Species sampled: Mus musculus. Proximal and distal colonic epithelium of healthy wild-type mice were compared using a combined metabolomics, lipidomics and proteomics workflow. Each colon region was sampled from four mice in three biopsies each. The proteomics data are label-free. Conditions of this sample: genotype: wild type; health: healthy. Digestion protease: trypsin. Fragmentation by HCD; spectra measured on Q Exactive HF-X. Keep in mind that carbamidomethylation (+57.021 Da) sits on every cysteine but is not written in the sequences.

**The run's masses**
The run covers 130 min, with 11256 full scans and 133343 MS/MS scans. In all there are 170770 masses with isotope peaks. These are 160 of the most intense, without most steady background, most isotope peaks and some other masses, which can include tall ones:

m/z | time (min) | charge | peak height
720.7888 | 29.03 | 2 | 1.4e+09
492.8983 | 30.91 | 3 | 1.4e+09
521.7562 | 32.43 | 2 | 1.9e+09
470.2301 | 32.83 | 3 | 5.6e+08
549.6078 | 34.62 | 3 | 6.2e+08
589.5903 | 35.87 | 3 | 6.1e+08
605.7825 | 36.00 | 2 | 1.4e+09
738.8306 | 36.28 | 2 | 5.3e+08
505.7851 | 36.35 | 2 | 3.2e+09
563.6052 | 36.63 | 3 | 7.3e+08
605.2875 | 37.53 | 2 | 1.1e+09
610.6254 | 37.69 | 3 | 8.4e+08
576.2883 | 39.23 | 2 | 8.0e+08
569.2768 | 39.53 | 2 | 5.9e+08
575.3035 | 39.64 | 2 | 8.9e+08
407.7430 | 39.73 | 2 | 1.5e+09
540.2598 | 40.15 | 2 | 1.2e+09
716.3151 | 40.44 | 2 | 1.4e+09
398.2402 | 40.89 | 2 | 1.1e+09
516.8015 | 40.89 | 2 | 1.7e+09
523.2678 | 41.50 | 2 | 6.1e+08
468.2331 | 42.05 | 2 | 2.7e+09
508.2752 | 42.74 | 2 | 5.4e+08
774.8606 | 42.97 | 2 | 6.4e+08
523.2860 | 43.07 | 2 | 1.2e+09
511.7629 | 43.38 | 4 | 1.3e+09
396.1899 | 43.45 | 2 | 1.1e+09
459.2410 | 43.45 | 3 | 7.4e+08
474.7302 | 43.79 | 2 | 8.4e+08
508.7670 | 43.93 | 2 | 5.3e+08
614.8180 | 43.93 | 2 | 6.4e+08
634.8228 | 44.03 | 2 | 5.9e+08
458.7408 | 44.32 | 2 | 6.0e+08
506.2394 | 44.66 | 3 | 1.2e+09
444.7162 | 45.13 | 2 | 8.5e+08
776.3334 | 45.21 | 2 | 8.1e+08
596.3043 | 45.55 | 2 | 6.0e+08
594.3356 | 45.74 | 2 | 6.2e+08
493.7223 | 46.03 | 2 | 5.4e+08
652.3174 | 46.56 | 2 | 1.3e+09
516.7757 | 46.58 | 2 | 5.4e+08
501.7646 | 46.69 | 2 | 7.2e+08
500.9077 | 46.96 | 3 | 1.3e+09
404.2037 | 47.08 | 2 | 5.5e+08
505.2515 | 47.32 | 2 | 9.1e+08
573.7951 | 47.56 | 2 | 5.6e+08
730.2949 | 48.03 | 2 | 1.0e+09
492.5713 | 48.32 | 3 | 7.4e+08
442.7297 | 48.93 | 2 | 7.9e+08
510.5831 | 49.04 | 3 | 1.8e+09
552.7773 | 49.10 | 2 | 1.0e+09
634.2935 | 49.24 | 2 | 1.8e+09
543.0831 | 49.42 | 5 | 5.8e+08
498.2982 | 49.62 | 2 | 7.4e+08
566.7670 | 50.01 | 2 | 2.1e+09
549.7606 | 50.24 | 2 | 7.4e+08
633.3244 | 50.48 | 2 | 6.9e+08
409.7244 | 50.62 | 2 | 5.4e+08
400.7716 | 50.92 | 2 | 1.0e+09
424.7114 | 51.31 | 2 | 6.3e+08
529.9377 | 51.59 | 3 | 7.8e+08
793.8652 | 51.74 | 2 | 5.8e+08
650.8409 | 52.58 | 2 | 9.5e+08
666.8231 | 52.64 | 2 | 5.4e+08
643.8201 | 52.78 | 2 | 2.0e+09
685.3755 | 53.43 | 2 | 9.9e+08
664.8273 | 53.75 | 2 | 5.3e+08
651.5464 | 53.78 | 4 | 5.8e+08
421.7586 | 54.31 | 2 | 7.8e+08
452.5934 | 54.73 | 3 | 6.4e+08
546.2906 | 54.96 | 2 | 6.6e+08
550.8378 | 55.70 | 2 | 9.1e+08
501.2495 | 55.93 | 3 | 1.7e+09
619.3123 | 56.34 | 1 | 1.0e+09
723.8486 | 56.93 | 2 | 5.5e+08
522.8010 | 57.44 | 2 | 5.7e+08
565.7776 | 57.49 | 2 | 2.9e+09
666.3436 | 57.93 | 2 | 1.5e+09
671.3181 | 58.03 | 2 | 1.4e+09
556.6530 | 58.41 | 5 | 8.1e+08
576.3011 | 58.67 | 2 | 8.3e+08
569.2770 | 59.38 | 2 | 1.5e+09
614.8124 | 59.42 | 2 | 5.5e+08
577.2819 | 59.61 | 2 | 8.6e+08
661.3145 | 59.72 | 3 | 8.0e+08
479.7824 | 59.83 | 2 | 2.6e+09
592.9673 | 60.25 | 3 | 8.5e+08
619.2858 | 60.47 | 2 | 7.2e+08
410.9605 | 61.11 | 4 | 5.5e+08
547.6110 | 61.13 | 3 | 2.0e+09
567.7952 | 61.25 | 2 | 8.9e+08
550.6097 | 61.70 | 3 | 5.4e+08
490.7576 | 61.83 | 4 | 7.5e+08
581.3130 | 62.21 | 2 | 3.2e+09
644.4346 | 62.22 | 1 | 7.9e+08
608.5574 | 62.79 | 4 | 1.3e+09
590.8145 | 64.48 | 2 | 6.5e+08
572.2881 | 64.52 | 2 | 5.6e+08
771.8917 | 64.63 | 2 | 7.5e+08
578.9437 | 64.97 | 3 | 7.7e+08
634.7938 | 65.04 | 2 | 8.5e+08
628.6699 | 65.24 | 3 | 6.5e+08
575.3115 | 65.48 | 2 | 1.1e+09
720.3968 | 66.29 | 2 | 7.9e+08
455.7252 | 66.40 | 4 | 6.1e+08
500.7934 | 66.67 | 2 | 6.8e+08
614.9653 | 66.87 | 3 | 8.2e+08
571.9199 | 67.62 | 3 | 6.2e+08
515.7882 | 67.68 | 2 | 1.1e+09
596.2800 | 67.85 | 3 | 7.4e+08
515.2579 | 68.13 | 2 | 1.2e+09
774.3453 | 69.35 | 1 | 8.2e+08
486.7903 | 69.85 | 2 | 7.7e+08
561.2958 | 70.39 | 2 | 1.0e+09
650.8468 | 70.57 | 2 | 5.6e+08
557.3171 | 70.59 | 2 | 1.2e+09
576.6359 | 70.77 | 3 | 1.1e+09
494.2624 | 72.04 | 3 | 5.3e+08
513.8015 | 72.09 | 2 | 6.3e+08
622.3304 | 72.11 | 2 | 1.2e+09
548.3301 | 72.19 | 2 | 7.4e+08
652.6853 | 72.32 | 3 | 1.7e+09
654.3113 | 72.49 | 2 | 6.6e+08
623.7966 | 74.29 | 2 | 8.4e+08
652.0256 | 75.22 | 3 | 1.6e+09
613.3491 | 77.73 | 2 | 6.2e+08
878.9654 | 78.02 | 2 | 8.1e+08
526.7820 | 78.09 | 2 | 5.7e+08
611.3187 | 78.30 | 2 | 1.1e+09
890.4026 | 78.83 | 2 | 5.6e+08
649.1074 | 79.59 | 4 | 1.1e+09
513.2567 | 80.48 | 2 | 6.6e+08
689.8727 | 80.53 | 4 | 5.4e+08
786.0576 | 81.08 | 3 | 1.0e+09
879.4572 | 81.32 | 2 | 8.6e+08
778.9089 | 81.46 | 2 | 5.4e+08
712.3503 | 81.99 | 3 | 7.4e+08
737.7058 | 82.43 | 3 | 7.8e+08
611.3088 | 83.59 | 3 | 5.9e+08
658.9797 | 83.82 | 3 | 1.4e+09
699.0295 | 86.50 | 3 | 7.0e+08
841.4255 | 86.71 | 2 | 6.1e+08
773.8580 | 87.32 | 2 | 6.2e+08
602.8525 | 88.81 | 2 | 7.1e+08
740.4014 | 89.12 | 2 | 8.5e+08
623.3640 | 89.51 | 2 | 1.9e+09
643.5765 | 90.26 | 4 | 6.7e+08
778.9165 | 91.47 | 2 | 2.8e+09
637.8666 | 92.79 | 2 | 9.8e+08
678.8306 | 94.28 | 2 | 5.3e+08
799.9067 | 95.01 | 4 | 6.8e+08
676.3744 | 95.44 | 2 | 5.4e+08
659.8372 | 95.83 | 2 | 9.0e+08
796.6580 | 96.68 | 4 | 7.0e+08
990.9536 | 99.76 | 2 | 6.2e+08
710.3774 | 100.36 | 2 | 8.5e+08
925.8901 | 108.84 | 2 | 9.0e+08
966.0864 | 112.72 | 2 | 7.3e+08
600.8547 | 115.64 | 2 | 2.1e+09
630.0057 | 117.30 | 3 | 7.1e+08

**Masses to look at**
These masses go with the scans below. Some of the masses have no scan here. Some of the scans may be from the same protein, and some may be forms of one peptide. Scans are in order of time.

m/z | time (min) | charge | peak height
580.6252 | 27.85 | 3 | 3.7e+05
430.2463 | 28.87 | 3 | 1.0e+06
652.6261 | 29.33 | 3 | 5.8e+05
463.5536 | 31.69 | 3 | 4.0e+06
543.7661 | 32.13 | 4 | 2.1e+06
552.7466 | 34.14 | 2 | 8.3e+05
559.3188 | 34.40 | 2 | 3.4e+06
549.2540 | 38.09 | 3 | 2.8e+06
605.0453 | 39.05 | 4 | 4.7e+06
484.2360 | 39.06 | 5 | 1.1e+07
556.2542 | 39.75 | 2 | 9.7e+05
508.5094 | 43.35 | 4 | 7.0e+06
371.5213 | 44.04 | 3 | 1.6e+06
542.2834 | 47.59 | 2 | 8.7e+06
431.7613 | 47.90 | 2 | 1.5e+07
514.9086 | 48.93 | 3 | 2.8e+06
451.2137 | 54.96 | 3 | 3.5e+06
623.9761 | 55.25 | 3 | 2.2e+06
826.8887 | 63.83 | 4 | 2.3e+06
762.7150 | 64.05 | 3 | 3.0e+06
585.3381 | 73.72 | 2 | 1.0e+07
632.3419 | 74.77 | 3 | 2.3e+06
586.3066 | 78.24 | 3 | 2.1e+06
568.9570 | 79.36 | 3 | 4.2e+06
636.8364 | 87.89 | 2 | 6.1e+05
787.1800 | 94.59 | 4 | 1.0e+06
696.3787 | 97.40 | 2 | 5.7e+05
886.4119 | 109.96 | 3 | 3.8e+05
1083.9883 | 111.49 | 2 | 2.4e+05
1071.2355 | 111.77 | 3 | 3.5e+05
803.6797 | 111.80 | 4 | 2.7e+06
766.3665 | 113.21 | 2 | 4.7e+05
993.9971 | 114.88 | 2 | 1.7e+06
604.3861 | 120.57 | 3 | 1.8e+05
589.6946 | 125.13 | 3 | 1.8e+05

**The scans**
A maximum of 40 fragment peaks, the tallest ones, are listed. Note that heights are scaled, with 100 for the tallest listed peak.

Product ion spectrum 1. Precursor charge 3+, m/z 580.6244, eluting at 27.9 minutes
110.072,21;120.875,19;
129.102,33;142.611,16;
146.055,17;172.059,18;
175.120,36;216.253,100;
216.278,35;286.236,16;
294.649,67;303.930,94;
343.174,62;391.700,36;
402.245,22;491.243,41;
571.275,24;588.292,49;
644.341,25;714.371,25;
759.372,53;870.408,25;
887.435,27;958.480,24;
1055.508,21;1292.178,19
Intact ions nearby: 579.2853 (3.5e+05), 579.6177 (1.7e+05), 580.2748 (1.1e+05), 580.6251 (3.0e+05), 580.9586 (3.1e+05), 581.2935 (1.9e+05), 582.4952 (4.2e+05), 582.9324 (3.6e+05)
Matched peaks:
m/z 175.120: y1
m/z 402.245: y3
m/z 644.341: y5
m/z 759.372: y6
m/z 887.435: y7
m/z 958.480: y8
m/z 1055.508: y9
m/z 491.243: b4
m/z 588.292: b5
m/z 294.649: b5^2
m/z 343.174: b6^2
m/z 391.700: b7^2
m/z 870.408: y7-NH3
m/z 110.072: Imm-H
Possible sequences:
1) QHPQPPPAQN(+0.98)QNQVR (confidence 0.85)
2) QHPQPPPAQNQN(+0.98)QVR (confidence 0.15)
Source protein: Zyxin (Zyx, Q62523)

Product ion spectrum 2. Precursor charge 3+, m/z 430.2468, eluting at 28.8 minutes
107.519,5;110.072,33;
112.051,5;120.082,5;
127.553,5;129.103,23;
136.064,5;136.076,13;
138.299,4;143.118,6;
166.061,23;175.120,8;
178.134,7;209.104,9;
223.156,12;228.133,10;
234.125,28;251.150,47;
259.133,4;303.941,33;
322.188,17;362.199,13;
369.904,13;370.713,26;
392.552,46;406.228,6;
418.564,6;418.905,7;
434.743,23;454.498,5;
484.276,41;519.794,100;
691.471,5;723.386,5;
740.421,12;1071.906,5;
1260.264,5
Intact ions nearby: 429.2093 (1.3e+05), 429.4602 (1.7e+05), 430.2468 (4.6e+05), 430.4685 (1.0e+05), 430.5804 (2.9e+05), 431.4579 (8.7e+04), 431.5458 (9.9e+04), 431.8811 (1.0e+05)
Matched peaks:
m/z 175.120: y1
m/z 740.421: y7
m/z 370.713: y7^2
m/z 406.228: y8^2
m/z 434.743: y9^2
m/z 484.276: y10^2
m/z 519.794: y11^2
m/z 392.552: y12^3
m/z 251.150: b2
m/z 322.188: b3
m/z 723.386: y7-NH3
m/z 362.199: y7-NH3^2
m/z 223.156: a2
m/z 209.104: internal HA
m/z 228.133: internal AVG
m/z 110.072: Imm-H
Possible sequences:
1) LHAVGAPGSARPR (confidence 0.99)
Source protein: Protein capicua homolog (Cic, Q924A2)

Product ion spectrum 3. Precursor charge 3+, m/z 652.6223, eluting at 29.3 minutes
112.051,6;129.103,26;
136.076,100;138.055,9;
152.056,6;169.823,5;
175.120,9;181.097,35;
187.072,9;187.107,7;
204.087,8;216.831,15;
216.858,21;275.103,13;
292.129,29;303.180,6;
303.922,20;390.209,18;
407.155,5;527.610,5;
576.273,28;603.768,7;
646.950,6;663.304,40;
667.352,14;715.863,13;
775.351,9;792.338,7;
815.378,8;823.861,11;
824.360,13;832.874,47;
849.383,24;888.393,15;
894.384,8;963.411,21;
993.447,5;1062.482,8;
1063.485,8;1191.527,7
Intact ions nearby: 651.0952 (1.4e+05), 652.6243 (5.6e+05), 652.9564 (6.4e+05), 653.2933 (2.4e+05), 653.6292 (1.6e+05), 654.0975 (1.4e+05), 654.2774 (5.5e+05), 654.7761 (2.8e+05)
Matched peaks:
m/z 175.120: y1
m/z 303.180: y2
m/z 390.209: y3
m/z 576.273: y5
m/z 663.304: y6
m/z 792.338: y7
m/z 849.383: y8
m/z 963.411: y9
m/z 1062.482: y10
m/z 1191.527: y11
m/z 775.351: y14^2
m/z 832.874: y15^2
m/z 292.129: b2
m/z 407.155: b3
m/z 894.384: b7
m/z 993.447: b8
m/z 823.861: y15-H2O^2
m/z 824.360: y15-NH3^2
m/z 888.393: y16-NH3^2
m/z 275.103: b2-NH3
m/z 646.950: precursor-NH3^3
m/z 187.072: internal GE
m/z 136.076: Imm-Y
m/z 1063.485: y10 iso1
Possible sequences:
1) YQDTEKEVNGESGESQR (confidence 0.99)
Source protein: Cell death regulator Aven (Aven, Q9D9K3)

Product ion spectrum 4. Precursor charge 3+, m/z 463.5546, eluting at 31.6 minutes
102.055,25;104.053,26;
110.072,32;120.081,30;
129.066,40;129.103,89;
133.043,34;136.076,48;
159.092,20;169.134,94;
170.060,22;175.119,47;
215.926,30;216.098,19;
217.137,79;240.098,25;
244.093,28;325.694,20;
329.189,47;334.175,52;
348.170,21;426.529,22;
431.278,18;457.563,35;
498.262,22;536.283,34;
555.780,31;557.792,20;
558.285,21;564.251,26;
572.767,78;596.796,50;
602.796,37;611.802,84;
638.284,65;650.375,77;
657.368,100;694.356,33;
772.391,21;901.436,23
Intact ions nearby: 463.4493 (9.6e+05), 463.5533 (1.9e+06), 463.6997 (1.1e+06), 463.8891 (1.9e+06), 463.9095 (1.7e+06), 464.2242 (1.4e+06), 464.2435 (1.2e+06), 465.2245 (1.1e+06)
Matched peaks:
m/z 175.119: y1
m/z 431.278: y3
m/z 657.368: y5
m/z 329.189: y5^2
m/z 772.391: y6
m/z 901.436: y7
m/z 572.767: y9^2
m/z 638.284: y10^2
m/z 564.251: y9-NH3^2
m/z 217.137: a2
m/z 102.055: Imm-E
m/z 104.053: Imm-M
Possible sequences:
1) IMNEEDPEKQR (confidence 0.99)
Source protein: PAT complex subunit CCDC47 (Ccdc47, Q9D024)

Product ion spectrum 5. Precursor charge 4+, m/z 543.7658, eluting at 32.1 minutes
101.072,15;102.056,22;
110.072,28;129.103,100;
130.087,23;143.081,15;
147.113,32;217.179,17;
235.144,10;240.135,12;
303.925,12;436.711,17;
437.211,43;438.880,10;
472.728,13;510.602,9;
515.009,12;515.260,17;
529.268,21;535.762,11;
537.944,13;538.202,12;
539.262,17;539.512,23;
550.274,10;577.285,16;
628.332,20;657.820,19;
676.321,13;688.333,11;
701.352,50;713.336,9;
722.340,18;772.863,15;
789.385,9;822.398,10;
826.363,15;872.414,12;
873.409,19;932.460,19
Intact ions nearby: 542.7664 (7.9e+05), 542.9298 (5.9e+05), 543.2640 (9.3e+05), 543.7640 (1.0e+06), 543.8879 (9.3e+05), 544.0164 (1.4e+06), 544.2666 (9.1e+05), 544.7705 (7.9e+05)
Matched peaks:
m/z 147.113: y1
m/z 577.285: y5
m/z 550.274: y9^2
m/z 657.820: y11^2
m/z 438.880: y11^3
m/z 722.340: y12^2
m/z 772.863: y13^2
m/z 822.398: y14^2
m/z 515.009: y18^4
m/z 529.268: b5
m/z 628.332: b6
m/z 129.103: y1-H2O
m/z 130.087: y1-NH3
m/z 713.336: y12-H2O^2
m/z 789.385: b14-H2O^2
m/z 539.262: precursor-H2O^4
m/z 539.512: precursor-NH3^4
m/z 101.072: Imm-Q
m/z 102.056: Imm-E
m/z 110.072: Imm-H
m/z 515.260: y18^4 iso1
Possible sequences:
1) DGEKVVTESQKEQHSDLDK (confidence 0.90)
Source protein: Peripherin (Prph, P15331)

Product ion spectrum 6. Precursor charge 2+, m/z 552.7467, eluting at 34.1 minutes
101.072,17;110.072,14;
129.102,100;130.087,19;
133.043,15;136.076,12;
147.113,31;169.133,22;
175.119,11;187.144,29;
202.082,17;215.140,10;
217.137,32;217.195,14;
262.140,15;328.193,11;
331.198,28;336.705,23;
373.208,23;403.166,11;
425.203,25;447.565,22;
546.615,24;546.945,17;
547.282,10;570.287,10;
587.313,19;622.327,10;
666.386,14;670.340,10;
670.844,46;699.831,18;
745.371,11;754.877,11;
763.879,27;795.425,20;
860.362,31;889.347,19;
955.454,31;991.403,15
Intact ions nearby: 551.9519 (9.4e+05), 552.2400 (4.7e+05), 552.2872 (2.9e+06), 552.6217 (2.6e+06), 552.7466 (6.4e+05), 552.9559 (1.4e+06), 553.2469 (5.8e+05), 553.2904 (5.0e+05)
Matched peaks:
m/z 147.113: y1
m/z 373.208: y3
m/z 860.362: y7
m/z 991.403: y8
m/z 129.102: y1-H2O
m/z 130.087: y1-NH3
m/z 217.137: a2
Possible sequences:
1) IMNEEDPEK (confidence 0.99)
Source protein: PAT complex subunit CCDC47 (Ccdc47, Q9D024)

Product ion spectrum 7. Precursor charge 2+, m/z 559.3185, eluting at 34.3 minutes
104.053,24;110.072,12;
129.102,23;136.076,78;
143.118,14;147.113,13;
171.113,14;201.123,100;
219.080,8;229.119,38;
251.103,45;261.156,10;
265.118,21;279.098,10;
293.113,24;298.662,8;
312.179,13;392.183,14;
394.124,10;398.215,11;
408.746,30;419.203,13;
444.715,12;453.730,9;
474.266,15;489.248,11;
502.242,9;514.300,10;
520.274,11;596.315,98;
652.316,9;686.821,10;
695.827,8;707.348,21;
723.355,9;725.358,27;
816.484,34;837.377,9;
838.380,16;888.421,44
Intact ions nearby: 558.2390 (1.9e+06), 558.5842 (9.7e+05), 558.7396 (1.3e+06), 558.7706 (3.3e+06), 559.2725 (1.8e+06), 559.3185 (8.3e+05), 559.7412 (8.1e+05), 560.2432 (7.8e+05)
Matched peaks:
m/z 147.113: y1
m/z 816.484: y7
m/z 408.746: y7^2
m/z 474.266: y8^2
m/z 171.113: b2
m/z 129.102: y1-H2O
m/z 143.118: a2
m/z 104.053: Imm-M
m/z 110.072: Imm-H
Possible sequences:
1) GIMPGHIHKK (confidence 0.55)
Source protein: Succinate--CoA ligase [ADP/GDP-forming] subunit alpha, mitochondrial (Suclg1, Q9WUM5), if the peptide is right

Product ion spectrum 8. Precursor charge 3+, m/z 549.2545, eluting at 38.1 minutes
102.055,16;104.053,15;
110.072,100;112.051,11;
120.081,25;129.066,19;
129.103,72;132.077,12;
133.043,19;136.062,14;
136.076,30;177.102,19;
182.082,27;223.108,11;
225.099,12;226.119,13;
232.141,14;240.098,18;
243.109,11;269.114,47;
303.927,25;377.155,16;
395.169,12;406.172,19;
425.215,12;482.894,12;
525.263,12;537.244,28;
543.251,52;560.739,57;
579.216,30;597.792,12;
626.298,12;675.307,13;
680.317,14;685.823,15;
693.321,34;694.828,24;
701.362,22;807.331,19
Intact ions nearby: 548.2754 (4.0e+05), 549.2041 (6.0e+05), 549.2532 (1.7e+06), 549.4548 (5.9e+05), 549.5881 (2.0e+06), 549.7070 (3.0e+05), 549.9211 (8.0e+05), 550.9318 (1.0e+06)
Matched peaks:
m/z 182.082: y1
m/z 269.114: y2
m/z 406.172: y3
m/z 693.321: y6
m/z 525.263: y9^2
m/z 626.298: y11^2
m/z 694.828: y12^2
m/z 395.169: b3
m/z 675.307: y6-H2O
m/z 685.823: y12-H2O^2
m/z 240.098: b2-H2O
m/z 377.155: b3-H2O
m/z 579.216: b5-H2O
m/z 807.331: b7-H2O
m/z 680.317: b12-H2O^2
m/z 102.055: a1
m/z 543.251: precursor-H2O^3
m/z 225.099: internal HS
m/z 425.215: internal SSIH
m/z 110.072: Imm-H
m/z 136.076: Imm-Y
Possible sequences:
1) EQHSDLDKSSIHSY (confidence 0.99)
Source protein: Peripherin (Prph, P15331)

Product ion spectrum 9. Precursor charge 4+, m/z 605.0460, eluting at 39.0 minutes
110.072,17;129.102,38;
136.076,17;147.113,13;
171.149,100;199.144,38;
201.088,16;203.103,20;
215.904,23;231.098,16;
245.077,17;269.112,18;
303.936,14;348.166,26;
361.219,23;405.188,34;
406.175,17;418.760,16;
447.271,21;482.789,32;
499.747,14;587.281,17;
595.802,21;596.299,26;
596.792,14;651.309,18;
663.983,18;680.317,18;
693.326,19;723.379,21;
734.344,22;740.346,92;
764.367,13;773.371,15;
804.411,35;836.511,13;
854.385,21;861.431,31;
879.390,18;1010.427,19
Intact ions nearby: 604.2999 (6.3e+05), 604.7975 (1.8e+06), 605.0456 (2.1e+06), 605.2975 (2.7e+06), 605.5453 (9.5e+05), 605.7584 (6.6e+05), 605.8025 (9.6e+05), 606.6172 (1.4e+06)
Relative to scan 8, this peptide measures about 771.41 Da heavier. Recurring here: that scan's y2, y3 and y6.
Matched peaks:
m/z 269.112: y2
m/z 406.175: y3
m/z 693.326: y6
m/z 740.346: y19^3
m/z 773.371: y20^3
m/z 199.144: b2
m/z 171.149: a2
m/z 110.072: Imm-H
m/z 136.076: Imm-Y
Possible sequences:
1) VVTESQKEQHSDLDKSSIHSY (confidence 0.90)
Source protein: Peripherin (Prph, P15331)

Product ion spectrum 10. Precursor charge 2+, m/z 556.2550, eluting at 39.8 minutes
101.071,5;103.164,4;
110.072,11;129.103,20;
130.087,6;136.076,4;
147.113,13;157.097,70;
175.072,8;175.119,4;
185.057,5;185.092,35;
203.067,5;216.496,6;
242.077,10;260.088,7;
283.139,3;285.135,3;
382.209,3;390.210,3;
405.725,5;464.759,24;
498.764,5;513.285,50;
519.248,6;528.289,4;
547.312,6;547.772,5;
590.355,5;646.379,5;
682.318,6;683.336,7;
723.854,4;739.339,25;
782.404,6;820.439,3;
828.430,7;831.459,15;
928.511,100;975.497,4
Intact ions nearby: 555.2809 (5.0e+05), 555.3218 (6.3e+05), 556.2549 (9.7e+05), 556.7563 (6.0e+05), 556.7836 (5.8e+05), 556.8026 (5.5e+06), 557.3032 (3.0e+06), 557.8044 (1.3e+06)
Matched peaks:
m/z 175.119: y1
m/z 390.210: y4
m/z 519.248: y5
m/z 682.318: y6
m/z 739.339: y7
m/z 203.067: b2
m/z 260.088: b3
m/z 185.057: b2-H2O
m/z 242.077: b3-H2O
m/z 175.072: a2
m/z 136.076: Imm-Y
Possible sequences:
1) DSGLGYEASGR (confidence 0.99)
Source protein: LIM domain-containing protein 1 (Limd1, Q9QXD8)
Probable co-eluting peptide: SPPGQVTEAVK (2+, m/z 556.80): y1 147.113, b2 185.092, y5 547.312, y6 646.379, y8 831.459, y9 928.511

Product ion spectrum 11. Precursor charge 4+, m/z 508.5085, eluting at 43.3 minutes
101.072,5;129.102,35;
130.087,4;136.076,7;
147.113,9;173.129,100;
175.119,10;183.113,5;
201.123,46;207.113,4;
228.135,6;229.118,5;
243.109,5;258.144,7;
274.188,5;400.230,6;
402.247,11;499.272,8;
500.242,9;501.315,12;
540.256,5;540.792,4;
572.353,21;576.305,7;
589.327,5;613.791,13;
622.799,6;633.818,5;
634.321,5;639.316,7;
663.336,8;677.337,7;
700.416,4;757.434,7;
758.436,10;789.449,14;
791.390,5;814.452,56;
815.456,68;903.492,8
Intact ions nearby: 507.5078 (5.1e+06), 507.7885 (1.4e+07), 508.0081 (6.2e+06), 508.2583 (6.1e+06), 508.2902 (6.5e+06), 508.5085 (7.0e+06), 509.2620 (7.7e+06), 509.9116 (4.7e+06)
Matched peaks:
m/z 175.119: y1
m/z 540.792: y9^2
m/z 576.305: y10^2
m/z 633.818: y11^2
m/z 677.337: y12^2
m/z 791.390: y14^2
m/z 136.076: Imm-Y
m/z 634.321: y11^2 iso1
Possible sequences:
1) SKYADLSDAANRNHEALR (confidence 0.90)
Source protein: Peripherin (Prph, P15331)
Probable co-eluting peptide: SLGGQAVQVR (2+, m/z 507.79): b2 201.123, b3 258.144, y2 274.188, y3 402.247, y4 501.315, y5 572.353, y7 757.434, y8 814.452

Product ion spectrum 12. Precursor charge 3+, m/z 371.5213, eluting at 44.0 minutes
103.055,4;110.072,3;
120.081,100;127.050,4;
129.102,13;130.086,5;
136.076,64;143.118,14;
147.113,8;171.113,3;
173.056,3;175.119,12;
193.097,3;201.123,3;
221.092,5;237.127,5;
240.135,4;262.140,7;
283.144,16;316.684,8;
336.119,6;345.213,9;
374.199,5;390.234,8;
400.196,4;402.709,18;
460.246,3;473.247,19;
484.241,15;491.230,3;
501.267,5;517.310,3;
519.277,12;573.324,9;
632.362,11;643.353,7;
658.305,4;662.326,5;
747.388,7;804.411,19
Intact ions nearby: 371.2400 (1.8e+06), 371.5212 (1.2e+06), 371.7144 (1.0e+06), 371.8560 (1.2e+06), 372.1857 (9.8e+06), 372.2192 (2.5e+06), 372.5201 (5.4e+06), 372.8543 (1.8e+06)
Matched peaks:
m/z 175.119: y1
m/z 662.326: y5
m/z 400.196: y6^2
m/z 491.230: y8-H2O^2
m/z 110.072: Imm-H
Possible sequences:
1) LEAHSDWVR (confidence 0.90)
Source protein: Protein SEC13 homolog (Sec13, Q9D1M0)
Probable co-eluting peptide: FYGDLEKDK (3+, m/z 372.19): y1 147.113, y2 262.140, y3 390.234, y4 519.277, y5 632.362, y6 747.388, y7 804.411

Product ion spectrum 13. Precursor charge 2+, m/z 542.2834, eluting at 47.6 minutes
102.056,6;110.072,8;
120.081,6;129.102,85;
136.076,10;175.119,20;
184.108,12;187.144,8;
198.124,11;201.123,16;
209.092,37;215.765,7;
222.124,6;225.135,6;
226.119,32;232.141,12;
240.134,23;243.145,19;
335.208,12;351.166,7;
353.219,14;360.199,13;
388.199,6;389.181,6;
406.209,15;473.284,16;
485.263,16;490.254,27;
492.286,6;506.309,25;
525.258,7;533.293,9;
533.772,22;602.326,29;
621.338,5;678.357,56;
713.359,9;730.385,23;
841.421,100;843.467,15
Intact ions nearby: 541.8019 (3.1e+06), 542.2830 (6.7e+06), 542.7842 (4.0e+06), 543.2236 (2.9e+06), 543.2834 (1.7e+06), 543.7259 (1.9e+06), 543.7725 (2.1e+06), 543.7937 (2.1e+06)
Matched peaks:
m/z 175.119: y1
m/z 506.309: y4
m/z 621.338: y5
m/z 678.357: y6
m/z 841.421: y7
m/z 485.263: y8^2
m/z 243.145: b2
m/z 406.209: b3
m/z 225.135: b2-H2O
m/z 226.119: b2-NH3
m/z 388.199: b3-H2O
m/z 389.181: b3-NH3
m/z 533.772: precursor-NH3^2
m/z 120.081: Imm-F
m/z 136.076: Imm-Y
Possible sequences:
1) NKYGDAFIR (confidence 0.99)
Source protein: U6 snRNA-associated Sm-like protein LSm6 (Lsm6, P62313)

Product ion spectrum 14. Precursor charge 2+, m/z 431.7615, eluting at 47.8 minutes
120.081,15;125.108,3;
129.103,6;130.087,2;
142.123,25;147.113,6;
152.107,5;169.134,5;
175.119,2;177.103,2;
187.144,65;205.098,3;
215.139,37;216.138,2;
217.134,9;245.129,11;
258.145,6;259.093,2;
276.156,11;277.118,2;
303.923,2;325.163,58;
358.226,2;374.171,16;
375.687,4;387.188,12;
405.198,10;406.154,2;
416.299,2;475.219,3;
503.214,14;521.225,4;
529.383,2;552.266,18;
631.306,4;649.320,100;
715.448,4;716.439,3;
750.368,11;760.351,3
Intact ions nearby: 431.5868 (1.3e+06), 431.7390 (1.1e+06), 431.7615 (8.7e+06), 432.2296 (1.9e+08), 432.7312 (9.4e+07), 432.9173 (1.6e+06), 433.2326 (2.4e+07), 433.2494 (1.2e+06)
Matched peaks:
m/z 175.119: y1
m/z 416.299: y3
m/z 529.383: y4
m/z 715.448: y6
m/z 358.226: y6^2
m/z 205.098: b2
m/z 177.103: a2
m/z 120.081: Imm-F
Possible sequences:
1) FGEILKR (confidence 0.90)
Source protein: Adenosine kinase (Adk, P55264)

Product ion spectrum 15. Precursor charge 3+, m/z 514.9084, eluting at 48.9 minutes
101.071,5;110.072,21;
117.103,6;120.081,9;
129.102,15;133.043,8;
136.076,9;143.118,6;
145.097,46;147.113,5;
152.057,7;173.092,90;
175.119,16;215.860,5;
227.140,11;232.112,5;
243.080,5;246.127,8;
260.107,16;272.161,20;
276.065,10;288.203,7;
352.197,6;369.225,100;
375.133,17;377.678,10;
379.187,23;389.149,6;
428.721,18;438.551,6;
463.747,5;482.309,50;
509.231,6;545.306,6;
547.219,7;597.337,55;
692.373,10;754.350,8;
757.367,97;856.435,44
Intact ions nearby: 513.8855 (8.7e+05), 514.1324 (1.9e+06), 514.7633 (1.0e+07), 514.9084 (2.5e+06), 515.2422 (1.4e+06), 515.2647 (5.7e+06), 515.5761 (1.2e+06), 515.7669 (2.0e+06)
Matched peaks:
m/z 175.119: y1
m/z 288.203: y2
m/z 545.306: y4
m/z 692.373: y5
m/z 463.747: y7^2
m/z 438.551: y10^3
m/z 509.231: precursor-NH3^3
m/z 101.071: Imm-Q
m/z 110.072: Imm-H
m/z 120.081: Imm-F
m/z 136.076: Imm-Y
Possible sequences:
1) DNHYSPHFQEIR (confidence 0.90)
Source protein: Dopamine beta-hydroxylase (Dbh, Q64237)
Probable co-eluting peptide: TAVCDIPPR (2+, m/z 514.76): b2 173.092, b3 272.161, y3 369.225, y4 482.309, b5 547.219, y5 597.337, y6 757.367, y7 856.435

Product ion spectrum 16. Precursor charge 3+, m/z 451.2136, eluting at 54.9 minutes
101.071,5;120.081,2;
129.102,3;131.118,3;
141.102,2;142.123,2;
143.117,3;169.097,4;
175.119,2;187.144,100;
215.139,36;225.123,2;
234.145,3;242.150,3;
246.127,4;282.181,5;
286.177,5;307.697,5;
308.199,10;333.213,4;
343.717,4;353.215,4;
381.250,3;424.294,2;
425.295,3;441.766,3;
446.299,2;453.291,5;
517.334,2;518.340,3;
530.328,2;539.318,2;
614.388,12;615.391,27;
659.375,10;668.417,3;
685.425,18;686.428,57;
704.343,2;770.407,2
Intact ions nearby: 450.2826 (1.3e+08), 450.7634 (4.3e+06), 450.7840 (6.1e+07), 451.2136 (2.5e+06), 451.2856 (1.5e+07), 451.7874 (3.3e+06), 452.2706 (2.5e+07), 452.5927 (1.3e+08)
Matched peaks:
m/z 175.119: y1
m/z 704.343: y6
m/z 246.127: a2
m/z 120.081: Imm-F
Possible sequences:
1) CICTLSGFHTR (confidence 0.60)
Source protein: Probable cytosolic iron-sulfur protein assembly protein CIAO1 (Ciao1, Q99KN2), if the peptide is right
Probable co-eluting peptide: TIAPALVSK (2+, m/z 450.28): b2 215.139, y2 234.145, b3 286.177, y3 333.213, y4 446.299, y5 517.334, y6 614.388, y7 685.425

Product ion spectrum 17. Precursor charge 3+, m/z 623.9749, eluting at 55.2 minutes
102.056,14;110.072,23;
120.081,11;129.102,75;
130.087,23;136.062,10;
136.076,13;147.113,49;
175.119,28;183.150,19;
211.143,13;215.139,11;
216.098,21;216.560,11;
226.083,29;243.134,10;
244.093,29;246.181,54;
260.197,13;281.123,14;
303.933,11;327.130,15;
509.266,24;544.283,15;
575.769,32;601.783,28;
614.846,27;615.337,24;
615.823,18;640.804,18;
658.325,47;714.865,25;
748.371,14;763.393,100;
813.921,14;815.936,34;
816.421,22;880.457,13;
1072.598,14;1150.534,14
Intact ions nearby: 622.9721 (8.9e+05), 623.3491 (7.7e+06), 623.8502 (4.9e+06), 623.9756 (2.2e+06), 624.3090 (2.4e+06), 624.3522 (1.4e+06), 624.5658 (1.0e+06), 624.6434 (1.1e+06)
Matched peaks:
m/z 147.113: y1
m/z 246.181: y2
m/z 601.783: y10^2
m/z 658.325: y11^2
m/z 714.865: y12^2
m/z 763.393: y13^2
m/z 509.266: y13^3
m/z 813.921: y14^2
m/z 244.093: b2
m/z 129.102: y1-H2O
m/z 130.087: y1-NH3
m/z 226.083: b2-H2O
m/z 327.130: b3-H2O
m/z 102.056: a1
m/z 216.098: a2
m/z 183.150: internal PL-CO
m/z 211.143: internal PL
Possible sequences:
1) ENTPLLNCARPDQDVK (confidence 0.90)
Source protein: Ephrin-B2 (Efnb2, P52800)

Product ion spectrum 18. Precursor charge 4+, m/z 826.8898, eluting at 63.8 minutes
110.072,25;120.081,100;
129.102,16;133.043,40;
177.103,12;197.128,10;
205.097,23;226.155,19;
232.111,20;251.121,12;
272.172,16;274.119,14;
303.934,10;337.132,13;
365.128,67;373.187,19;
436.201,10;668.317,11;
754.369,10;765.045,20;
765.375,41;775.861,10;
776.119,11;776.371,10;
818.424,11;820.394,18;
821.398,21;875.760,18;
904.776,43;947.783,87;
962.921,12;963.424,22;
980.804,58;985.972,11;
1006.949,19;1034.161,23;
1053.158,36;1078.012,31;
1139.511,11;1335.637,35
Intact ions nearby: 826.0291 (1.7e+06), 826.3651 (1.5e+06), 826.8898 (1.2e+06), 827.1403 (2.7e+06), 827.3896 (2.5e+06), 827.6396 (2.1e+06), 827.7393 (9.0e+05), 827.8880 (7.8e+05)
Matched peaks:
m/z 820.394: y7
m/z 1139.511: y10
m/z 1335.637: y12
m/z 668.317: y12^2
m/z 985.972: y18^2
m/z 1078.012: y20^2
m/z 875.760: y25^3
m/z 904.776: y26^3
m/z 947.783: y27^3
m/z 980.804: y28^3
m/z 1034.161: y29^3
m/z 775.861: y29^4
m/z 1053.158: y30^3
m/z 205.097: b2
m/z 365.128: b3
m/z 129.102: y1-H2O
m/z 177.103: a2
m/z 337.132: a3
m/z 197.128: internal PV
m/z 226.155: internal PK
m/z 110.072: Imm-H
m/z 120.081: Imm-F
m/z 133.043: Imm-C(cam)
m/z 776.119: y29^4 iso1
m/z 776.371: y29^4 iso2
Possible sequences:
1) FGCVESGTSPKPSPTSNVHPVMSTPSELSCK (confidence 0.90)
Source protein: LIM domain-containing protein 1 (Limd1, Q9QXD8)

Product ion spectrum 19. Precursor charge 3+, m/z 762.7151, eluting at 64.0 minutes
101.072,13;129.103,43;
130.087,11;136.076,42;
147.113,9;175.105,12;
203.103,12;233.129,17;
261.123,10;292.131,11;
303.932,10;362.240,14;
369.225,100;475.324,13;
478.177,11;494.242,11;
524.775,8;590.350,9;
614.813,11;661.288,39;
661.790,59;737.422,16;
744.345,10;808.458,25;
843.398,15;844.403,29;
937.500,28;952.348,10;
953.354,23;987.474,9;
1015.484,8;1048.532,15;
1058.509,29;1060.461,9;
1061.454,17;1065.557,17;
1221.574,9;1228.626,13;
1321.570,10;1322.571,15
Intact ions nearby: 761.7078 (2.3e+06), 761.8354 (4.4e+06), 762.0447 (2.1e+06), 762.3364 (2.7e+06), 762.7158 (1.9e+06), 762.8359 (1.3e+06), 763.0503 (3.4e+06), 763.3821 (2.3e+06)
Matched peaks:
m/z 147.113: y1
m/z 362.240: y3
m/z 475.324: y4
m/z 590.350: y5
m/z 737.422: y6
m/z 808.458: y7
m/z 937.500: y8
m/z 1065.557: y9
m/z 1228.626: y10
m/z 614.813: y10^2
m/z 1015.484: y18^2
m/z 987.474: b9
m/z 494.242: b9^2
m/z 1058.509: b10
m/z 1221.574: b11
m/z 129.103: y1-H2O
m/z 130.087: y1-NH3
m/z 1048.532: y9-NH3
m/z 524.775: y9-NH3^2
m/z 292.131: internal GAY
m/z 101.072: Imm-Q
m/z 136.076: Imm-Y
Possible sequences:
1) KQTIEN(+0.98)SQGAYQEAFDISKK (confidence 0.60)
2) KQ(+0.98)TIENSQGAYQEAFDISKK (confidence 0.10)
3) KQTIENSQ(+0.98)GAYQEAFDISKK (confidence 0.05)
Source protein: 14-3-3 protein theta (Ywhaq, P68254), if the peptide is right

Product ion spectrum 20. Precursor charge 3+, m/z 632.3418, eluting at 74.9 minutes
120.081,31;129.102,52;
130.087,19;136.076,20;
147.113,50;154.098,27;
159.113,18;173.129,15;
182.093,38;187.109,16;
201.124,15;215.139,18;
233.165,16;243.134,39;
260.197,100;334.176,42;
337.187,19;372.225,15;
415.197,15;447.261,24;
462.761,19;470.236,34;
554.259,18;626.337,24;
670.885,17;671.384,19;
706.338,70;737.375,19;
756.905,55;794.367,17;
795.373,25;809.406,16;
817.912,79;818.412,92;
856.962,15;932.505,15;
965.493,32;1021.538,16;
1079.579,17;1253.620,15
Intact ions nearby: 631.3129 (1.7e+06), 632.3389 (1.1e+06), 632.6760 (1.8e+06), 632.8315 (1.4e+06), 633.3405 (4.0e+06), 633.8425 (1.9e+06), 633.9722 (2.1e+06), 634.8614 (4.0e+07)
Matched peaks: no assignments
Possible sequences: no confident match
Several fragments fit a peptide of similar m/z: SVFILGASGETGK (2+, m/z 633.34): y1 147.113, b2 187.109, b3 334.176, b4 447.261, y8 706.338, y10 932.505, y11 1079.579

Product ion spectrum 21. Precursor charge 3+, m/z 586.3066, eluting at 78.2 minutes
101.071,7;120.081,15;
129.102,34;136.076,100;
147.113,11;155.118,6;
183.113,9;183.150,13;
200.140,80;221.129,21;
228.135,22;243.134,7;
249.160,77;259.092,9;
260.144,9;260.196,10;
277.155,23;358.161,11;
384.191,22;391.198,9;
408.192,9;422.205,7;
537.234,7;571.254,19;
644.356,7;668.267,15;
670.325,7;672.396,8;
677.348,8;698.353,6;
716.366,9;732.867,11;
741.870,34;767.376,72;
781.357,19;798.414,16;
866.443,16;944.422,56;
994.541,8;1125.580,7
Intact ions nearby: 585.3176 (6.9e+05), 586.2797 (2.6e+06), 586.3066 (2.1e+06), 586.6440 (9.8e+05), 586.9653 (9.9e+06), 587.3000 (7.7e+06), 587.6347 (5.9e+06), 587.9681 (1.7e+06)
Matched peaks:
m/z 221.129: a2
m/z 101.071: Imm-Q
m/z 120.081: Imm-F
Possible sequences:
1) TFQALEIDLQAQHSR (confidence 0.60)
Source protein: Keratin, type I cytoskeletal 23 (Krt23, Q99PS0) (or a close relative), a common contaminant, if the peptide is right
Probable co-eluting peptide: YLEEVMKVPVYCTK (3+, m/z 586.96): y1 147.113, b2 277.155, y3 408.192, y4 571.254, y5 670.325, y6 767.376, y7 866.443, y8 994.541, y9 1125.580

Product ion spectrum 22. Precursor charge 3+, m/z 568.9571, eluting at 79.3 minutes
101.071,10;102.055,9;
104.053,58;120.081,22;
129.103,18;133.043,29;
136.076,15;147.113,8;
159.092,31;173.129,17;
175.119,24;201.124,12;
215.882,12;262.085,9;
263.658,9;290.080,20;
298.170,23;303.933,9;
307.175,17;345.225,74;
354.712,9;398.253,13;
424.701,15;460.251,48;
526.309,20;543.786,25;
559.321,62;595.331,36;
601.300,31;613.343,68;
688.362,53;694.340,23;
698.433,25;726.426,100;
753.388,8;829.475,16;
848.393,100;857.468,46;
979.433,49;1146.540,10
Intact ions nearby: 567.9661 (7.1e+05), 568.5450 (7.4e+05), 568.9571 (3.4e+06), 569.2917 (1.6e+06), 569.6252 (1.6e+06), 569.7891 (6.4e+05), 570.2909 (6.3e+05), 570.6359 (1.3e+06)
Matched peaks:
m/z 175.119: y1
m/z 345.225: y3
m/z 460.251: y4
m/z 559.321: y5
m/z 688.362: y6
m/z 848.393: y7
m/z 424.701: y7^2
m/z 979.433: y8
m/z 398.253: b3
m/z 526.309: b4
m/z 263.658: b4^2
m/z 613.343: b5
m/z 307.175: b5^2
m/z 726.426: b6
m/z 857.468: b7
m/z 1146.540: b9
m/z 595.331: b5-H2O
m/z 298.170: b5-H2O^2
m/z 354.712: b6-H2O^2
m/z 698.433: a6
m/z 829.475: a7
m/z 173.129: internal SL-CO
m/z 201.124: internal SL
m/z 262.085: internal CE-CO
m/z 290.080: internal CE
m/z 101.071: Imm-Q
m/z 102.055: Imm-E
m/z 104.053: Imm-M
m/z 133.043: Imm-C(cam)
Possible sequences:
1) RQIQSLMCEVDGLR (confidence 0.99)
Source protein: a variant or close relative of Peripherin (Prph, P15331)

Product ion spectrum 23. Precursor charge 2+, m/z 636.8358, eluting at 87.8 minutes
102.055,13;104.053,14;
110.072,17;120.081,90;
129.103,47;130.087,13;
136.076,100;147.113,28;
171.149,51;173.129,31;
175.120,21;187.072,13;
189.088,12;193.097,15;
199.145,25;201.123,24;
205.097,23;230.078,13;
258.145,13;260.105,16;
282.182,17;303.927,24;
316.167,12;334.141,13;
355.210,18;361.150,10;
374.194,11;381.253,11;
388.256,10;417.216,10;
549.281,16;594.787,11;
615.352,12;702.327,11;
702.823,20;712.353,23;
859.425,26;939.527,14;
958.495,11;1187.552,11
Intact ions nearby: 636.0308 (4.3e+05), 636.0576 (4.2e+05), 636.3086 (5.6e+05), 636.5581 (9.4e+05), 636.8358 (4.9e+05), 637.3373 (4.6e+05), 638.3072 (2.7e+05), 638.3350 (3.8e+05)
Matched peaks:
m/z 147.113: y1
m/z 388.256: y3
m/z 939.527: y7
m/z 205.097: b2
m/z 334.141: b3
m/z 129.103: y1-H2O
m/z 130.087: y1-NH3
m/z 258.145: y2-NH3
m/z 102.055: Imm-E
m/z 120.081: Imm-F
m/z 136.076: Imm-Y
Possible sequences:
1) FGEYQFLLQK (confidence 0.90)
Source protein: TRAF-interacting protein with FHA domain-containing protein A (Tifa, Q793I8)

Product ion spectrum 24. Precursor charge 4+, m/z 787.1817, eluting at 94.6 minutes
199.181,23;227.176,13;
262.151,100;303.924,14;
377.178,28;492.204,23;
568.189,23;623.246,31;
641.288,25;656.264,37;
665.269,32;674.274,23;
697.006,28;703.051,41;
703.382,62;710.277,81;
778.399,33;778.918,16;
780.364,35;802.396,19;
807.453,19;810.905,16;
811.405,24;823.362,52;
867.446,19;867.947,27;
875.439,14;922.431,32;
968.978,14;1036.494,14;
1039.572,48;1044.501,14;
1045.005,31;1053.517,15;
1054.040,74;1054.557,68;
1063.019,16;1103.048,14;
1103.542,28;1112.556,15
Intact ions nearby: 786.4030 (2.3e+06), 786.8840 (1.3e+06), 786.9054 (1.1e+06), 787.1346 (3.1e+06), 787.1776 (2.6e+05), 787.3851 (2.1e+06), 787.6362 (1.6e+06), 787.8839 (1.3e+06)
Matched peaks:
m/z 807.453: y15^2
m/z 703.051: y20^3
m/z 1039.572: b9
m/z 703.382: y20^3 iso1
Possible sequences:
1) VRLPCQTLAPGPELGPSTAELKLEALTQR (confidence 0.60)
Source protein: LIM domain-containing protein 1 (Limd1, Q9QXD8), if the peptide is right

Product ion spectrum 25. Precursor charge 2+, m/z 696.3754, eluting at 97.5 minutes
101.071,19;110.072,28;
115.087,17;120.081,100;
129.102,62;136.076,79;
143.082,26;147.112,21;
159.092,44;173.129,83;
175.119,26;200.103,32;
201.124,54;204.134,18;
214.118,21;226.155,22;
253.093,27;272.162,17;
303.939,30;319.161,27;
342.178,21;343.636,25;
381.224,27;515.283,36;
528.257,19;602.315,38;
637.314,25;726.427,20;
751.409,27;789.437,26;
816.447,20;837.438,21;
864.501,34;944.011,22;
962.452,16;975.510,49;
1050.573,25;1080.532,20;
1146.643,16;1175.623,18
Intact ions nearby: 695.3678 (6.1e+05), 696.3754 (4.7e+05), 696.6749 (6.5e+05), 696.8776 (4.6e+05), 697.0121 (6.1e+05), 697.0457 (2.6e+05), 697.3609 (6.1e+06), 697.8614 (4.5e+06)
Matched peaks:
m/z 147.112: y1
m/z 381.224: y3
m/z 751.409: y6
m/z 864.501: y7
m/z 1050.573: y8
m/z 143.082: b1
m/z 214.118: b2
m/z 342.178: b3
m/z 528.257: b4
m/z 129.102: y1-H2O
m/z 115.087: a1
m/z 101.071: Imm-Q
m/z 110.072: Imm-H
m/z 159.092: Imm-W
Possible sequences:
1) (+43.01)-VAQWLIQEPHK (confidence 0.80)
Source protein: Adenosine kinase (Adk, P55264), if the peptide is right

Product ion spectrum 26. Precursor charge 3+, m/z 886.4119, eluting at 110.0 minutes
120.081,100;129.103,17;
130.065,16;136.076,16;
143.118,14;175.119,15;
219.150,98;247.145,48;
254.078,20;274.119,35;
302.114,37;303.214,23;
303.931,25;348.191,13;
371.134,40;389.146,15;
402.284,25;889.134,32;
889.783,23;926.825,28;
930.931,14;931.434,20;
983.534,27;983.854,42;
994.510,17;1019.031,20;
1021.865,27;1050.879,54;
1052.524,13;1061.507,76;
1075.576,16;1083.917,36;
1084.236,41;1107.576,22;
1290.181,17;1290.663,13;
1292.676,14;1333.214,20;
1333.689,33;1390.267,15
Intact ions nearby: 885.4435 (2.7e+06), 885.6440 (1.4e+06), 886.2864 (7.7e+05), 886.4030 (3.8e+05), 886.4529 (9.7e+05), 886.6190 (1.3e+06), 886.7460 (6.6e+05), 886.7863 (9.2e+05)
Matched peaks:
m/z 175.119: y1
m/z 303.214: y2
m/z 994.510: y9
m/z 1292.676: y12
m/z 931.434: y16^2
m/z 1061.507: y18^2
m/z 302.114: b2
m/z 389.146: b3
m/z 371.134: b3-H2O
m/z 274.119: a2
m/z 120.081: Imm-F
m/z 136.076: Imm-Y
Possible sequences:
1) DWSFPYEYNYGLQGGMAFLDKR (confidence 0.90)
Source protein: Atlastin-3 (Atl3, Q91YH5)

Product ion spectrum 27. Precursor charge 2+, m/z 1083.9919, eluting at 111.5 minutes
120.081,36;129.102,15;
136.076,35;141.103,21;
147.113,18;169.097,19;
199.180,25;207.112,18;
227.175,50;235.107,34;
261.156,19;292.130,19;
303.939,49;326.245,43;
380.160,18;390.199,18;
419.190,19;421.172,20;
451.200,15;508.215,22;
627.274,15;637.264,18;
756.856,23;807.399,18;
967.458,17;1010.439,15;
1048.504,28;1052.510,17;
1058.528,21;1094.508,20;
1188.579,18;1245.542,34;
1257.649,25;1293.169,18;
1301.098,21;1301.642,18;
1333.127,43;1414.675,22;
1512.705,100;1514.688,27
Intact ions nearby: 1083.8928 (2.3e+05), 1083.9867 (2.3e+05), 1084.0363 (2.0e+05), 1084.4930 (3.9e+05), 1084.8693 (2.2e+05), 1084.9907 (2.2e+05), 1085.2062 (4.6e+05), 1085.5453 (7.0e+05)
Matched peaks:
m/z 147.113: y1
m/z 261.156: y2
m/z 390.199: y3
m/z 967.458: y8
m/z 1245.542: y10
m/z 1512.705: y13
m/z 756.856: y13^2
m/z 235.107: b2
m/z 292.130: b3
m/z 421.172: b4
m/z 129.102: y1-H2O
m/z 637.264: b6-H2O
m/z 207.112: a2
m/z 120.081: Imm-F
m/z 136.076: Imm-Y
Possible sequences:
1) YAGESFPGIYDAMFDIENK (confidence 0.99)
Source protein: N-acetylated-alpha-linked acidic dipeptidase 2 (Naalad2, Q9CZR2)

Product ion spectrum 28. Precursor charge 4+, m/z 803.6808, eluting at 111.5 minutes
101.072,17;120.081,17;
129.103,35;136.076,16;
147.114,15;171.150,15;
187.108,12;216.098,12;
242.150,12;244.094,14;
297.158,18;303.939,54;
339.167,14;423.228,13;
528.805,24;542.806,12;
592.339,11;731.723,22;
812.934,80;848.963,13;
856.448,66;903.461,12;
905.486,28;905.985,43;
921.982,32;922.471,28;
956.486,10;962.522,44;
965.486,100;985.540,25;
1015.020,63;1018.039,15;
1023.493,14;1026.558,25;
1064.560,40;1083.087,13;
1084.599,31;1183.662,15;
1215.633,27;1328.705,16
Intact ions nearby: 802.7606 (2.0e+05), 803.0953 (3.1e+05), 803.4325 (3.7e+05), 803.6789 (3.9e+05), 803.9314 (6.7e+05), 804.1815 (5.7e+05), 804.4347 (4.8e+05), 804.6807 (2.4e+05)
Matched peaks:
m/z 147.114: y1
m/z 423.228: y3
m/z 1215.633: y10
m/z 1328.705: y11
m/z 812.934: y14^2
m/z 856.448: y15^2
m/z 921.982: y16^2
m/z 965.486: y17^2
m/z 1015.020: y18^2
m/z 1064.560: y19^2
m/z 985.540: b10
m/z 1084.599: b11
m/z 542.806: b11^2
m/z 1183.662: b12
m/z 592.339: b12^2
m/z 129.103: y1-H2O
m/z 956.486: y17-H2O^2
m/z 187.108: internal VS
m/z 216.098: internal QS
m/z 242.150: internal LQ
m/z 297.158: internal PAQ
m/z 101.072: Imm-Q
m/z 120.081: Imm-F
m/z 136.076: Imm-Y
Possible sequences:
1) EKISALQSAGVVVSMSPAQLGTTIYKEFEK (confidence 0.90)
Source protein: Succinate--CoA ligase [ADP/GDP-forming] subunit alpha, mitochondrial (Suclg1, Q9WUM5)

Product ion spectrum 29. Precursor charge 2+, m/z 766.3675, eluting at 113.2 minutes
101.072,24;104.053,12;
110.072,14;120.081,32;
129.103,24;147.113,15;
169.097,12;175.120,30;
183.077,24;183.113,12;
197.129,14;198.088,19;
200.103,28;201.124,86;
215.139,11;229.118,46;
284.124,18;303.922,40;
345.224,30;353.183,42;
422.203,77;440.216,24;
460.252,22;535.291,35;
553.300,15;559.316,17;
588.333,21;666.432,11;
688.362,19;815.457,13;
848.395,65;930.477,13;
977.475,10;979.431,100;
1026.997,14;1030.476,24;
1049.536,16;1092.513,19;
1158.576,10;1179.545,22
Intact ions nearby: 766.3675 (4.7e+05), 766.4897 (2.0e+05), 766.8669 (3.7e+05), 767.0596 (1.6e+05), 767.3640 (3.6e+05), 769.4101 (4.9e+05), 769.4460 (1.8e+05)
Relative to scan 22, this peptide measures about 173.13 Da lighter. Recurring here: that scan's y1, y3, y4, y5, y6, y7 and y8. Shifted by that mass: that scan's b4 to 353.183 (b3 here), b5 to 440.216 (b4 here), b6 to 553.300 (b5 here).
Matched peaks:
m/z 175.120: y1
m/z 345.224: y3
m/z 460.252: y4
m/z 559.316: y5
m/z 688.362: y6
m/z 848.395: y7
m/z 979.431: y8
m/z 1092.513: y9
m/z 1179.545: y10
m/z 353.183: b3
m/z 440.216: b4
m/z 553.300: b5
m/z 422.203: b4-H2O
m/z 535.291: b5-H2O
m/z 197.129: a2
m/z 183.113: internal SL-H2O
m/z 201.124: internal SL
m/z 229.118: internal EV
m/z 101.072: Imm-Q
m/z 104.053: Imm-M
Possible sequences:
1) (-17.03)-QIQSLMCEVDGLR (confidence 0.99)
Source protein: a variant or close relative of Peripherin (Prph, P15331)

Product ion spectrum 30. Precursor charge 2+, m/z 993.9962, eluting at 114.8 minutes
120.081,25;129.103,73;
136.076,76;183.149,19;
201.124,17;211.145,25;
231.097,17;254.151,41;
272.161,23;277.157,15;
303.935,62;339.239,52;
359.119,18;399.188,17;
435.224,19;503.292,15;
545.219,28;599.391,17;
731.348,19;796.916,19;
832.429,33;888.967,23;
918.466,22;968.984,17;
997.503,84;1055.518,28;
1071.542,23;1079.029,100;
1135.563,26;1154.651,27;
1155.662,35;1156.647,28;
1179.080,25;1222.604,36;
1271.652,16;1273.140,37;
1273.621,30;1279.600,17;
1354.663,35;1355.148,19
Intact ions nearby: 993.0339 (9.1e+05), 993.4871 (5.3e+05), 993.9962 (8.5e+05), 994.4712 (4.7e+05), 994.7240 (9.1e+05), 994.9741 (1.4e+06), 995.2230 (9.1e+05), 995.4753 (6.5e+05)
Matched peaks: no assignments
Possible sequences: no reliable match

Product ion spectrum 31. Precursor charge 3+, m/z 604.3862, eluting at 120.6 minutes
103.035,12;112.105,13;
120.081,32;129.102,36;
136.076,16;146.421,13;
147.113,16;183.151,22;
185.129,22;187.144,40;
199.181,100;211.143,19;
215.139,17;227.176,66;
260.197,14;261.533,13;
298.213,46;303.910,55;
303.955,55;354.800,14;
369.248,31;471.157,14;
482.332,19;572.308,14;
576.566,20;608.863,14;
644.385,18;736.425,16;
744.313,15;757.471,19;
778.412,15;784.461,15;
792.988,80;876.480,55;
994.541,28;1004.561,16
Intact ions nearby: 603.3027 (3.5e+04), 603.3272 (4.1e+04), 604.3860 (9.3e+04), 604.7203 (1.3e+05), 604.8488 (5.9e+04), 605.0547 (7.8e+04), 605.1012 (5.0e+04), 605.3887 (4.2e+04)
Matched peaks:
m/z 147.113: y1
m/z 260.197: y2
m/z 876.480: y7
m/z 1004.561: y8
m/z 608.863: y10^2
m/z 644.385: y11^2
m/z 757.471: y13^2
m/z 792.988: y14^2
m/z 227.176: b2
m/z 298.213: b3
m/z 129.102: y1-H2O
m/z 199.181: a2
m/z 185.129: internal LA
m/z 187.144: internal TL-CO
m/z 215.139: internal TL
m/z 369.248: internal ALLA
Possible sequences:
1) LLALLALVKPEVW(+3.99)TLK (confidence 0.85)
Source protein: Proteasome activator complex subunit 2 (Psme2, P97372)

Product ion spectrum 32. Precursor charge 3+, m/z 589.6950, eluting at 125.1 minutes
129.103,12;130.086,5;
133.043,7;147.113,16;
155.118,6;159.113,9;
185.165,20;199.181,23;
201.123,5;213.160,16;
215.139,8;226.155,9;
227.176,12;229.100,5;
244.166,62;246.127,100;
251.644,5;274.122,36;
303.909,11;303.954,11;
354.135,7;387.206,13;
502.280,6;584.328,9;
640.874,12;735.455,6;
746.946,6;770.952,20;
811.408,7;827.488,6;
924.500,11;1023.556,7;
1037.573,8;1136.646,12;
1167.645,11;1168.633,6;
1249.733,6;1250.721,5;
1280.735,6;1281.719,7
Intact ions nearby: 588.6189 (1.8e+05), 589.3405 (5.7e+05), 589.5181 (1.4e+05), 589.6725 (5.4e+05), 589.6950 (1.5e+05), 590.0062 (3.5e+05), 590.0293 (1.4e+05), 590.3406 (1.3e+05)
Matched peaks:
m/z 147.113: y1
m/z 770.952: y13^2
m/z 827.488: y14^2
m/z 227.176: b2
m/z 129.103: y1-H2O
m/z 130.086: y1-NH3
m/z 1280.735: y11-H2O
m/z 1281.719: y11-NH3
m/z 640.874: y11-H2O^2
m/z 199.181: a2
Possible sequences:
1) LLELLALLDREDILK (confidence 0.60)
Source protein: Myeloid differentiation primary response protein MyD88 (Myd88, P22366), if the peptide is right

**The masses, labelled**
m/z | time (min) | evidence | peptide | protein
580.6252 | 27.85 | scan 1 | QHPQPPPAQN(+0.98)QNQVR (site uncertain) | Zyx
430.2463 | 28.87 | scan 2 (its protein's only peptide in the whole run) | LHAVGAPGSARPR | Cic (rests on one peptide)
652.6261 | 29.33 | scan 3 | YQDTEKEVNGESGESQR | Aven
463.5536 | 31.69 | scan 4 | IMNEEDPEKQR | Ccdc47
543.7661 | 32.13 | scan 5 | DGEKVVTESQKEQHSDLDK | Prph
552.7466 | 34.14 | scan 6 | IMNEEDPEK | Ccdc47
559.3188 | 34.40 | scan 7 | GIMPGHIHKK (uncertain) | Suclg1, if the peptide is right
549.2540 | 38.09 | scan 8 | EQHSDLDKSSIHSY | Prph
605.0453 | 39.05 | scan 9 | VVTESQKEQHSDLDKSSIHSY | Prph
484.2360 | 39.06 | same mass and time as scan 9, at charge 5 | VVTESQKEQHSDLDKSSIHSY | Prph
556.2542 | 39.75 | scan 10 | DSGLGYEASGR | Limd1
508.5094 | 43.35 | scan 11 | SKYADLSDAANRNHEALR | Prph
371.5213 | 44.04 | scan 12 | LEAHSDWVR | Sec13
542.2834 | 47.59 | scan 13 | NKYGDAFIR | Lsm6
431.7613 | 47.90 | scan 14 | FGEILKR | Adk
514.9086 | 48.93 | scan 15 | DNHYSPHFQEIR | Dbh
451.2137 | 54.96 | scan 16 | CICTLSGFHTR (uncertain) | Ciao1, if the peptide is right
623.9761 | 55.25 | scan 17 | ENTPLLNCARPDQDVK | Efnb2
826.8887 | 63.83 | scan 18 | FGCVESGTSPKPSPTSNVHPVMSTPSELSCK | Limd1
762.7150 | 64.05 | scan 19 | KQTIEN(+0.98)SQGAYQEAFDISKK (uncertain) | Ywhaq, if the peptide is right
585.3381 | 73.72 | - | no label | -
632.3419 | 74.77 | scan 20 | no label | -
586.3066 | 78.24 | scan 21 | TFQALEIDLQAQHSR (uncertain) | Krt23 (or a close relative), a contaminant, if the peptide is right
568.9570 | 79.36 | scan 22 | RQIQSLMCEVDGLR | a variant or close relative of Prph
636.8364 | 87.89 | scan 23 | FGEYQFLLQK | Tifa
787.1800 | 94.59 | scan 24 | VRLPCQTLAPGPELGPSTAELKLEALTQR (uncertain) | Limd1, if the peptide is right
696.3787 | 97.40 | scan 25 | (+43.01)-VAQWLIQEPHK (uncertain) | Adk, if the peptide is right
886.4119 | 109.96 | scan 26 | DWSFPYEYNYGLQGGMAFLDKR | Atl3
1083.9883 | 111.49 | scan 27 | YAGESFPGIYDAMFDIENK | Naalad2
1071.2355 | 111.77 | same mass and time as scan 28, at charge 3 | EKISALQSAGVVVSMSPAQLGTTIYKEFEK | Suclg1
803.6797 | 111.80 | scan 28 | EKISALQSAGVVVSMSPAQLGTTIYKEFEK | Suclg1
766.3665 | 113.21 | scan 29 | (-17.03)-QIQSLMCEVDGLR | a variant or close relative of Prph
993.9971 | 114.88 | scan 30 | no label | -
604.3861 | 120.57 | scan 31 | LLALLALVKPEVW(+3.99)TLK | Psme2
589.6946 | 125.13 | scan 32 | LLELLALLDREDILK (uncertain) | Myd88, if the peptide is right

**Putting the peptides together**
- Scans 4 and 6: 2 peptides of PAT complex subunit CCDC47 (Ccdc47, Q9D024). These scans cover residues 444-454 of its 483 residues.
- Scans 5, 8, 9, 11, 22 and 29: 6 peptides of Peripherin (Prph, P15331) or of its close relatives.
- Scans 10 and 18: 2 peptides of LIM domain-containing protein 1 (Limd1, Q9QXD8). These scans cover residues 307-317 and 364-394 of its 668 residues. Scan 24 may belong here too.